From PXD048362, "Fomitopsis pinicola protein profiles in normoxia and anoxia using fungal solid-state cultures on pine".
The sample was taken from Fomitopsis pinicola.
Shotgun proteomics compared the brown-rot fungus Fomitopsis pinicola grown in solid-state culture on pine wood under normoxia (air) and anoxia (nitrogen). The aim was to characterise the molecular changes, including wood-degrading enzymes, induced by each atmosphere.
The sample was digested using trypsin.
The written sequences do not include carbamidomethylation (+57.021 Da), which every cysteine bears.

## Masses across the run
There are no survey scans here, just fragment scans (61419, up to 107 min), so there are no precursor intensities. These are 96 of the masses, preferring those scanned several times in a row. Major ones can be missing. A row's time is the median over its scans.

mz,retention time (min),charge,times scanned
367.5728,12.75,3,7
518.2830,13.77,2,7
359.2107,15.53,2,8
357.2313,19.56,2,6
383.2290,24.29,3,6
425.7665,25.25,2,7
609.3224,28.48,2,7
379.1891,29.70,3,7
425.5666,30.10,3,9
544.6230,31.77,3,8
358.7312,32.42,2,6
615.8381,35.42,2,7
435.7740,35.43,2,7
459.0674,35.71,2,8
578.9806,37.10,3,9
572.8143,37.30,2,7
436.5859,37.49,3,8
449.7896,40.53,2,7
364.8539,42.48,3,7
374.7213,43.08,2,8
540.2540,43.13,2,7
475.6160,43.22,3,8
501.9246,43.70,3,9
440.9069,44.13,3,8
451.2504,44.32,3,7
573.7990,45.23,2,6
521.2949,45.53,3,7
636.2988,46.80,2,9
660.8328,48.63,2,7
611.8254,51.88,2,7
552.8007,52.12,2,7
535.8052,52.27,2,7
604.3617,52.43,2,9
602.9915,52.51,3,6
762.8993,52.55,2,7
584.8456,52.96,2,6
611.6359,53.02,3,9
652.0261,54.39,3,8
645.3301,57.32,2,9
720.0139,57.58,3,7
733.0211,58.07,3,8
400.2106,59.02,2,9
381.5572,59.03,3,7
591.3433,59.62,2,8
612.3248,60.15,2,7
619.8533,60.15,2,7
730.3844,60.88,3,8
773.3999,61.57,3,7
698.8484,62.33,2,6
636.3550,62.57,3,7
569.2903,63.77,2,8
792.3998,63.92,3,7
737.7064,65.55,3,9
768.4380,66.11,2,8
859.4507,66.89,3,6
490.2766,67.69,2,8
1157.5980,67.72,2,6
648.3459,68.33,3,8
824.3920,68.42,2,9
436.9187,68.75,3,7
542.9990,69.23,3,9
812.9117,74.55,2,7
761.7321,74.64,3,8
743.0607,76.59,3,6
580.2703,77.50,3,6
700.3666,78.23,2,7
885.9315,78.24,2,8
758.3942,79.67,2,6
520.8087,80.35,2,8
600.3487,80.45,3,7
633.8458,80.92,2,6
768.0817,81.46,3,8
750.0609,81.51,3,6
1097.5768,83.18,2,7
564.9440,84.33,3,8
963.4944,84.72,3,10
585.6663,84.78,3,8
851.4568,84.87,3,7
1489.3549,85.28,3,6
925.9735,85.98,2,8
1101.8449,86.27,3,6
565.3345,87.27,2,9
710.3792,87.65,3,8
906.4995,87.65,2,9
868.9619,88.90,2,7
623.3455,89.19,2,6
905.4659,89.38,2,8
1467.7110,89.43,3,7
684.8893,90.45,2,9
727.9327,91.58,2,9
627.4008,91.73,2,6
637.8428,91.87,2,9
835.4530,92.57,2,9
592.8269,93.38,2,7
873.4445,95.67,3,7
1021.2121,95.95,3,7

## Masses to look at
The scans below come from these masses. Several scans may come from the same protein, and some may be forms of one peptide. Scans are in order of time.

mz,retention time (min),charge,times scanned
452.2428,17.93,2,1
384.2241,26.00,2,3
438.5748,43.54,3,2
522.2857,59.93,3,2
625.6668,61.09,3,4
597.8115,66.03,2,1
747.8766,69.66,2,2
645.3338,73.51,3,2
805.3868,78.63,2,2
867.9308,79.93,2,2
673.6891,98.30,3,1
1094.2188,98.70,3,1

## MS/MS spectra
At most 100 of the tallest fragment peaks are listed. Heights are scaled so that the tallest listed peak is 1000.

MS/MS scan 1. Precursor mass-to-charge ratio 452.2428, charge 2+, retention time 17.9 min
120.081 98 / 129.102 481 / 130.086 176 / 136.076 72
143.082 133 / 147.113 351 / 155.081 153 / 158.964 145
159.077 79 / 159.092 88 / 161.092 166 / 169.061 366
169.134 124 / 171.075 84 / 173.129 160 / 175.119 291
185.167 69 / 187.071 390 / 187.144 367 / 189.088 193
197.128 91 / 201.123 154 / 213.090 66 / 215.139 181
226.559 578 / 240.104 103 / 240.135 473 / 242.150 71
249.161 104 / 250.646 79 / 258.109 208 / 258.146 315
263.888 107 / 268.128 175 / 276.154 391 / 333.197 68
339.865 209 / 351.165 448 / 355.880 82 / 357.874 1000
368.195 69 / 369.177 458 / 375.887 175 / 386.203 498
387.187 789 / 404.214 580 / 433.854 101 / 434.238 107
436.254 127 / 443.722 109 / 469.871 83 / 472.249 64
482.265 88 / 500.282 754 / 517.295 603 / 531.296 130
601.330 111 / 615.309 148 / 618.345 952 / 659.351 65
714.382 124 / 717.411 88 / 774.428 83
Ion assignments: {"y1 +K": 147.113, "y2 +E": 276.154, "y3 +Q": 404.214, "y4 +I": 517.295, "y5 +T": 618.345, "y6 +V": 717.411, "y7 +G": 774.428, "b2 +EG": 187.071, "b4 +VT": 387.187, "y1-H2O": 129.102, "y1-NH3": 130.086, "y3-H2O": 386.203, "b2-H2O": 169.061, "b3-H2O": 268.128, "b4-H2O": 369.177, "b5-H2O": 482.265, "a2": 159.077, "a3": 258.146, "parent-NH3 2+": 443.722, "VT-CO internal": 173.129, "TI-CO internal": 187.144, "TI-H2O internal": 197.128, "VT internal": 201.123, "TI internal": 215.139, "IQ internal": 242.150, "QE internal": 258.109}
Suggested sequence: EGVTIQEK 0.99
From: FAD/NAD-binding domain-containing protein (FOMPIDRAFT_152902, S8DNR9, Fomitopsis schrenkii)

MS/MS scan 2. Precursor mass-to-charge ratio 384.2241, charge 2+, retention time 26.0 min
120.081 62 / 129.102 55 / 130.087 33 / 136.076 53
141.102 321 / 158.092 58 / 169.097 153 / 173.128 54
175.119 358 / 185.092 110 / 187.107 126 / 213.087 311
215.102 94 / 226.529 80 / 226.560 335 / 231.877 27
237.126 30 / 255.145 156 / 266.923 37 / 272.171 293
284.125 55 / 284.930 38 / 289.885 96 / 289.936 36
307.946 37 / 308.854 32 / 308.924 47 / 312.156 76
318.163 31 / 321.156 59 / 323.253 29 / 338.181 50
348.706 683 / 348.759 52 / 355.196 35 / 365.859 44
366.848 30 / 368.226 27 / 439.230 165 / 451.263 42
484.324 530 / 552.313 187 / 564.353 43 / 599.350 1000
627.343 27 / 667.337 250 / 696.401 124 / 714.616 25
Ion assignments: {"y1 +R": 175.119, "y2 +P": 272.171, "y4 +VI": 484.324, "y5 +D": 599.350, "y6 +P": 696.401, "y6 2+": 348.706, "b2 +AP": 169.097, "b3 +D": 284.125, "y1-NH3": 158.092, "y2-NH3": 255.145, "y3-NH3": 368.226, "a2": 141.102, "PD-CO internal": 185.092, "DV-CO internal": 187.107, "PD internal": 213.087, "DV internal": 215.102, "PDV internal": 312.156}
Suggested sequence: APDVIPR 0.98
From: alanine--glyoxylate transaminase (FOMPIDRAFT_1023472, S8E8E7, Fomitopsis schrenkii)

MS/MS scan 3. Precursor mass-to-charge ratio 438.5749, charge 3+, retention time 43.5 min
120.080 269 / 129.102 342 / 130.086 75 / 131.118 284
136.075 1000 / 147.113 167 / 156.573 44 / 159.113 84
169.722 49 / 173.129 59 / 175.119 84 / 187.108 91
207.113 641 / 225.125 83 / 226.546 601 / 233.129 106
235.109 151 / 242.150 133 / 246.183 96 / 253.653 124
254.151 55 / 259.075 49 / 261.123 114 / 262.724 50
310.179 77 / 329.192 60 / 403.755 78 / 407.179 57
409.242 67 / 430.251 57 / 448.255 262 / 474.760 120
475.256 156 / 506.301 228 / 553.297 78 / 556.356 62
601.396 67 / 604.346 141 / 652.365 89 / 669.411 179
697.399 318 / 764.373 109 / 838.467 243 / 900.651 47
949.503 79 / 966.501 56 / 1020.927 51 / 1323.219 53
Ion assignments: {"y1 +K": 147.113, "y2 +Y": 310.179, "y4 +DK": 553.297, "y5 +V": 652.365, "y7 +SV": 838.467, "b2 +AY": 235.109, "y1-H2O": 129.102, "y1-NH3": 130.086, "y8-NH3": 949.503, "y8-H2O 2+": 474.760, "y8-NH3 2+": 475.256, "a2": 207.113, "immonium Y": 136.075}
Suggested sequence: AYLQSVVDKYK 0.99
From: FAD/NAD-binding domain-containing protein (FOMPIDRAFT_152902, S8DNR9, Fomitopsis schrenkii)

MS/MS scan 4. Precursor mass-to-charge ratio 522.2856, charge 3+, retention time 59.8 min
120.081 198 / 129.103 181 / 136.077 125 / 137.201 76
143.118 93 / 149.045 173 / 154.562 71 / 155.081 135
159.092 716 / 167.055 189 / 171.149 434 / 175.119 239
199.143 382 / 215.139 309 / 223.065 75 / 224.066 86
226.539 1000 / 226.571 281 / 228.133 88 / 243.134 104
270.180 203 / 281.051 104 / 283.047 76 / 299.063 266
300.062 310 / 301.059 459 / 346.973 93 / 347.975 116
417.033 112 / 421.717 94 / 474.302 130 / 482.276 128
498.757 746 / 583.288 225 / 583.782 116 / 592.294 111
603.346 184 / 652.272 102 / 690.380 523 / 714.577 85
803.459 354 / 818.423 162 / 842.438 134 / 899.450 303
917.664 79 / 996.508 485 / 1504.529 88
Ion assignments: {"y1 +R": 175.119, "y4 +HAV": 482.276, "y7 +SCL": 842.438, "y7 2+": 421.717, "y8 +G": 899.450, "y9 +P": 996.508, "y9 2+": 498.757, "b2 +VV": 199.143, "b3 +A": 270.180, "y10-NH3 2+": 583.288, "a2": 171.149, "immonium W": 159.092}
Suggested sequence: VVALWPGSCLHAVR 0.99
From: FAD/NAD-binding domain-containing protein (FOMPIDRAFT_152902, S8DNR9, Fomitopsis schrenkii)

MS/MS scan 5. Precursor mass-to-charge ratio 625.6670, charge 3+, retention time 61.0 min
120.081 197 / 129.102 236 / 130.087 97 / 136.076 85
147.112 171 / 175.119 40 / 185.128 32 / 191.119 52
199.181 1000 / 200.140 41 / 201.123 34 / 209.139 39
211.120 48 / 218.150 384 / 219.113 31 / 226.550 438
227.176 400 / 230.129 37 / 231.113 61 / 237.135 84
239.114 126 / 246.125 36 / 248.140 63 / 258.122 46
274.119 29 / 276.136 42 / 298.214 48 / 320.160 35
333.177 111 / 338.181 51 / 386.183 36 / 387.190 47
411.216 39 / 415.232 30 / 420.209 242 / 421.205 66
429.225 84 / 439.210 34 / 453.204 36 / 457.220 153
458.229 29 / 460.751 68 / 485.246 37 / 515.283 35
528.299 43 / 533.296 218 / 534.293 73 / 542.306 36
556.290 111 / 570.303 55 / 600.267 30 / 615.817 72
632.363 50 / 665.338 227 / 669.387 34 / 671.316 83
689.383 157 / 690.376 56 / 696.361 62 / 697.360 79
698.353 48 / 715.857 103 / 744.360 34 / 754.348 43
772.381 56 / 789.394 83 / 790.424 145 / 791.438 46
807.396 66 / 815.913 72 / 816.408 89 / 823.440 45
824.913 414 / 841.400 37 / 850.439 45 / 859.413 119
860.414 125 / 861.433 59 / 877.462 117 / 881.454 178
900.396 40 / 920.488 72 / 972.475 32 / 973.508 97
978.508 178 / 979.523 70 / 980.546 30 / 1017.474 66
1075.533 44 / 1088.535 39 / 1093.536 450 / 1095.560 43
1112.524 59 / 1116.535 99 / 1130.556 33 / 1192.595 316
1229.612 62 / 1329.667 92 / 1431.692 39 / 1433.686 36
Ion assignments: {"y1 +K": 147.112, "y2 +A": 218.150, "y3 +D": 333.177, "y4 +S": 420.209, "y5 +L": 533.296, "y6 +V": 632.363, "y7 +G": 689.383, "y8 +T": 790.424, "y9 +S": 877.462, "y10 +T": 978.508, "y11 +D": 1093.536, "y12 +V": 1192.595, "y13 +H": 1329.667, "y13 2+": 665.338, "y14 2+ +T": 715.857, "y15 2+ +F": 789.394, "y16 2+ +A": 824.913, "y17 2+ +L": 881.454, "b2 +IL": 227.176, "b3 +A": 298.214, "y1-H2O": 129.102, "y1-NH3": 130.087, "y2-H2O": 200.140, "y2-NH3": 201.123, "y5-H2O": 515.283, "y11-H2O": 1075.533, "y16-H2O 2+": 815.913, "y16-NH3 2+": 816.408, "a2": 199.181, "LA internal": 185.128, "AF-CO internal": 191.119, "HV-CO internal": 209.139, "TH-CO internal": 211.120, "AF internal": 219.113, "HV internal": 237.135, "TH internal": 239.114, "AFT internal": 320.160, "THV internal": 338.181, "FTH internal": 386.183, "LSDA internal": 387.190, "AFTH internal": 457.220, "immonium F": 120.081}
Suggested sequence: ILAFTHVDTSTGVLSDAK 0.99
From: alanine--glyoxylate transaminase (FOMPIDRAFT_1023472, S8E8E7, Fomitopsis schrenkii)

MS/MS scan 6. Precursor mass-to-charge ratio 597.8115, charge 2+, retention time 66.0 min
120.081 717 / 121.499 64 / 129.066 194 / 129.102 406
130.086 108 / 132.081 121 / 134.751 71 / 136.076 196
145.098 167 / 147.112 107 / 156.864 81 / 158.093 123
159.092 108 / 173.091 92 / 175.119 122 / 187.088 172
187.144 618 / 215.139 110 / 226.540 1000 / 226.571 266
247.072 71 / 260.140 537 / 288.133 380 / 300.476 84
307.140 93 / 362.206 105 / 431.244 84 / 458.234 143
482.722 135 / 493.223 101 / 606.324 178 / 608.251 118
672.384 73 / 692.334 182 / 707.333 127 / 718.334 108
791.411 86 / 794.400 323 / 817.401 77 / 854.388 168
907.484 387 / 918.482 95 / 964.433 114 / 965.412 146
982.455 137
Ion assignments: {"y1 +K": 147.112, "y4 +SGA": 362.206, "y6 +PF": 606.324, "y8 +ST": 794.400, "y9 +L": 907.484, "b2 +TW": 288.133, "y1-H2O": 129.102, "y1-NH3": 130.086, "a2": 260.140, "immonium F": 120.081, "immonium W": 159.092}
Suggested sequence: TWLSTPFSGAK 0.65 or TWISTPFSGAK 0.30
From: FAD/NAD-binding domain-containing protein (FOMPIDRAFT_152902, S8DNR9, Fomitopsis schrenkii)

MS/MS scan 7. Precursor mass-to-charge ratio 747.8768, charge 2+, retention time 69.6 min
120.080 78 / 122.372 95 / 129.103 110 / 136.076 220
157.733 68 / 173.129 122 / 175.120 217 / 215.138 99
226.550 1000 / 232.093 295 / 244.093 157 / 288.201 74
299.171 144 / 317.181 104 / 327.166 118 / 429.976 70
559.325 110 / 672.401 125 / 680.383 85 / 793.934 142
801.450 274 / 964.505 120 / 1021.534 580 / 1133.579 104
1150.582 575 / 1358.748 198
Ion assignments: {"y1 +R": 175.120, "y2 +L": 288.201, "y5 +AEA": 559.325, "y6 +L": 672.401, "y7 +E": 801.450, "y8 +Y": 964.505, "y9 +G": 1021.534, "y10 +E": 1150.582, "b3 +SGS": 232.093, "b4-H2O": 327.166, "immonium Y": 136.076}
Suggested sequence: SGSIEGYELAEALR 0.99
From: EF-hand (DAEQUDRAFT_727186, A0A165Q533, Daedalea quercina)

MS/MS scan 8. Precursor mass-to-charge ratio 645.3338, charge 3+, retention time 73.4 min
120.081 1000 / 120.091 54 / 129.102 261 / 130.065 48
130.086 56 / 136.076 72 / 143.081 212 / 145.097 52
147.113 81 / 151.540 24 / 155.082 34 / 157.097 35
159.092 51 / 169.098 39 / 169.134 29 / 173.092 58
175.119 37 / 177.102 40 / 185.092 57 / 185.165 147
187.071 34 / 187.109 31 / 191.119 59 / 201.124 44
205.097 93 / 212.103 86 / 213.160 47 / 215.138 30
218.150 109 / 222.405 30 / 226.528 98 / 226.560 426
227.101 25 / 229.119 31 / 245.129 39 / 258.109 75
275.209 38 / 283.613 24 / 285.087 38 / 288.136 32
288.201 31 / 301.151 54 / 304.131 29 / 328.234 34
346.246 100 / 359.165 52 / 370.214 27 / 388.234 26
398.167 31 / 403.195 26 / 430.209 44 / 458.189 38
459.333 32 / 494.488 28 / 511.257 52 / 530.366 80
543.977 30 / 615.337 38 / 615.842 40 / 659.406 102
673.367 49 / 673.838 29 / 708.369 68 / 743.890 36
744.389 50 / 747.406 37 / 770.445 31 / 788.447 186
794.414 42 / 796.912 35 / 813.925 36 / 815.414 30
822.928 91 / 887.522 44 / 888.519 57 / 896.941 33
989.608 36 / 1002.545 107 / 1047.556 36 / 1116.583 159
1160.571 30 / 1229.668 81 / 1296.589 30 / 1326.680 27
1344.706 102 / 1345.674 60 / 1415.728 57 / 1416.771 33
Ion assignments: {"y1 +K": 147.113, "y2 +A": 218.150, "y3 +K": 346.246, "y4 +L": 459.333, "y5 +A": 530.366, "y6 +E": 659.406, "y7 +E": 788.447, "y8 +V": 887.522, "y9 +D": 1002.545, "y10 +N": 1116.583, "y11 +L": 1229.668, "y11 2+": 615.337, "y12 +D": 1344.706, "y13 +A": 1415.728, "y13 2+": 708.369, "y14 2+ +A": 743.890, "y15 2+ +T": 794.414, "y16 2+ +G": 822.928, "b2 +AA": 143.081, "y1-H2O": 129.102, "y1-NH3": 130.086, "y2-NH3": 201.124, "y3-H2O": 328.234, "y7-H2O": 770.445, "y12-H2O": 1326.680, "y16-H2O 2+": 813.925, "b5-H2O": 430.209, "TA-CO internal": 145.097, "TA-H2O internal": 155.082, "TA internal": 173.092, "FG-CO internal": 177.102, "AD internal": 187.071, "FG internal": 205.097, "DL internal": 229.119, "AAD internal": 258.109, "GTAA internal": 301.151, "DLND internal": 458.189, "immonium F": 120.081, "y11 2+ 13C": 615.842, "y14 2+ 13C": 744.389}
Suggested sequence: AAFGTAADLNDVEEALKAK 0.99
From: alanine--glyoxylate transaminase (FOMPIDRAFT_1023472, S8E8E7, Fomitopsis schrenkii)

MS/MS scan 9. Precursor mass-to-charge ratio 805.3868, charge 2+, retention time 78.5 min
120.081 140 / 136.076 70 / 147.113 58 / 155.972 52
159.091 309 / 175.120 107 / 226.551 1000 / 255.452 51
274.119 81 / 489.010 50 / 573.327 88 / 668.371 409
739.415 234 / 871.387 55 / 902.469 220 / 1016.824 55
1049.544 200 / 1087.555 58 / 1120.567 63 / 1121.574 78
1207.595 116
Ion assignments: {"y1 +R": 175.120, "y6": 668.371, "y7 +A": 739.415, "y8 +Y": 902.469, "y9 +F": 1049.544, "y10 +A": 1120.567, "y11 +S": 1207.595, "WS internal": 274.119, "immonium F": 120.081, "immonium Y": 136.076, "immonium W": 159.091, "y10 13C": 1121.574}
Suggested sequence: TDWSAFYAPGPEIR 0.99
From: FAD/NAD-binding domain-containing protein (FOMPIDRAFT_152902, S8DNR9, Fomitopsis schrenkii)

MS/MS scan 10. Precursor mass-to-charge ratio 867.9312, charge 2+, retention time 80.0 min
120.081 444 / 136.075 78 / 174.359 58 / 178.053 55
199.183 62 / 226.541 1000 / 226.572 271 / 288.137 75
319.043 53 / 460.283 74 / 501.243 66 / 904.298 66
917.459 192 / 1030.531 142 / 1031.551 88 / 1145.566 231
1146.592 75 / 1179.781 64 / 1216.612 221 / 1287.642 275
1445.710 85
Against scan 8, this peptide measures about 199.13 Da lighter. Shifted by that mass: that scan's y6 to 460.283 (y4 here), y10 to 917.459 (y8 here), y11 to 1030.531 (y9 here), y12 to 1145.566 (y10 here), y13 to 1216.612 (y11 here).
Ion assignments: {"y4": 460.283, "y8": 917.459, "y9 +L": 1030.531, "y10 +D": 1145.566, "y11 +A": 1216.612, "y12 +A": 1287.642, "y14 +GT": 1445.710, "b6-H2O": 501.243, "immonium F": 120.081}
Suggested sequence: AAFGTAADLNDVEEALK 0.90
From: alanine--glyoxylate transaminase (FOMPIDRAFT_1023472, S8E8E7, Fomitopsis schrenkii)

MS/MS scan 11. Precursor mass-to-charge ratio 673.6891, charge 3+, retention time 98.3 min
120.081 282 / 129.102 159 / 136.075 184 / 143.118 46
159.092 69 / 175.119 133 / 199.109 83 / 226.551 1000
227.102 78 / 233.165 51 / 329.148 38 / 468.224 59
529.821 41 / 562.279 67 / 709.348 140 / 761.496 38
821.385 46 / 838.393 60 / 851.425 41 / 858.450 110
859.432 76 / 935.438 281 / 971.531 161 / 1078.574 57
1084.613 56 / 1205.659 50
Ion assignments: {"y1 +R": 175.119, "y5": 562.279, "y6 +F": 709.348, "y7 +E": 838.393, "y8 +P": 935.438, "y8 2+": 468.224, "b7": 858.450, "b8 +L": 971.531, "b9 +I": 1084.613, "PE-CO internal": 199.109, "PE internal": 227.102, "immonium F": 120.081, "immonium W": 159.092}
Suggested sequence: KPWIADFLIPEFGVACR 0.90
From: FAD/NAD-binding domain-containing protein (FOMPIDRAFT_152902, S8DNR9, Fomitopsis schrenkii)

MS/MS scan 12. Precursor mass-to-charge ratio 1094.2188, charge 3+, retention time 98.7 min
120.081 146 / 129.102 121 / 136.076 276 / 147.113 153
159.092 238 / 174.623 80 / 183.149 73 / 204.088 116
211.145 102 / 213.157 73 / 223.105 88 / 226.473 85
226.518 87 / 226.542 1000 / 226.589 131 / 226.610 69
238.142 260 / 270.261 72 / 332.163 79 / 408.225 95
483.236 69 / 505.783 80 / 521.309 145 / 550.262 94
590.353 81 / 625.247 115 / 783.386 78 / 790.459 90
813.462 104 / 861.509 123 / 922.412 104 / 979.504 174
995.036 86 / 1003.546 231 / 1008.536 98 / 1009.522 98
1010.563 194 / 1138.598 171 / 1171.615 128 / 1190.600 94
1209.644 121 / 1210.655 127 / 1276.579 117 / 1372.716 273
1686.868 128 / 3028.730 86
Ion assignments: {"y1 +K": 147.113, "y5": 590.353, "y7 +SL": 790.459, "y8 +A": 861.509, "y10 +YN": 1138.598, "y11 +A": 1209.644, "y12 +Y": 1372.716, "y18 2+": 1003.546, "b6": 625.247, "y1-H2O": 129.102, "y18-NH3 2+": 995.036, "a2": 223.105, "PAY internal": 332.163, "PPVN internal": 408.225, "PPVNL internal": 521.309, "PAYFA internal": 550.262, "immonium F": 120.081, "immonium Y": 136.076, "y11 13C": 1210.655}
Suggested sequence: SYESGTPAYFATPPVNLIYAYNASLTQLTK 0.90
From: alanine--glyoxylate transaminase (FOMPIDRAFT_1023472, S8E8E7, Fomitopsis schrenkii)

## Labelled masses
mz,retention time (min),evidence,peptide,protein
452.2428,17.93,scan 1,EGVTIQEK,FAD/NAD-binding domain-containing protein (S8DNR9)
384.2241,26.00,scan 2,APDVIPR,alanine--glyoxylate transaminase (S8E8E7)
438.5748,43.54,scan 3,AYLQSVVDKYK,FAD/NAD-binding domain-containing protein (S8DNR9)
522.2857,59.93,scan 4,VVALWPGSCLHAVR,FAD/NAD-binding domain-containing protein (S8DNR9)
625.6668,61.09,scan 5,ILAFTHVDTSTGVLSDAK,alanine--glyoxylate transaminase (S8E8E7)
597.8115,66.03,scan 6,TWLSTPFSGAK (I or L uncertain),FAD/NAD-binding domain-containing protein (S8DNR9)
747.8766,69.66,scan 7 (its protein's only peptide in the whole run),SGSIEGYELAEALR,EF-hand (A0A165Q533) (rests on one peptide)
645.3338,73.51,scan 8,AAFGTAADLNDVEEALKAK,alanine--glyoxylate transaminase (S8E8E7)
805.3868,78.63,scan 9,TDWSAFYAPGPEIR,FAD/NAD-binding domain-containing protein (S8DNR9)
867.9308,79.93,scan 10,AAFGTAADLNDVEEALK,alanine--glyoxylate transaminase (S8E8E7)
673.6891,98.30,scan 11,KPWIADFLIPEFGVACR,FAD/NAD-binding domain-containing protein (S8DNR9)
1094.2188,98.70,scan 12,SYESGTPAYFATPPVNLIYAYNASLTQLTK,alanine--glyoxylate transaminase (S8E8E7)

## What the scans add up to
- Scans 1, 3, 4, 6, 9 and 11: 6 peptides of FAD/NAD-binding domain-containing protein (FOMPIDRAFT_152902, S8DNR9, Fomitopsis schrenkii). These scans cover residues 100-124, 276-286, 359-375, 440-447 and 547-560 of its 617 residues.
- Scans 2, 5, 8, 10 and 12: 5 peptides of alanine--glyoxylate transaminase (FOMPIDRAFT_1023472, S8E8E7, Fomitopsis schrenkii). These scans cover residues 115-133, 137-154, 242-271 and 324-330 of its 391 residues.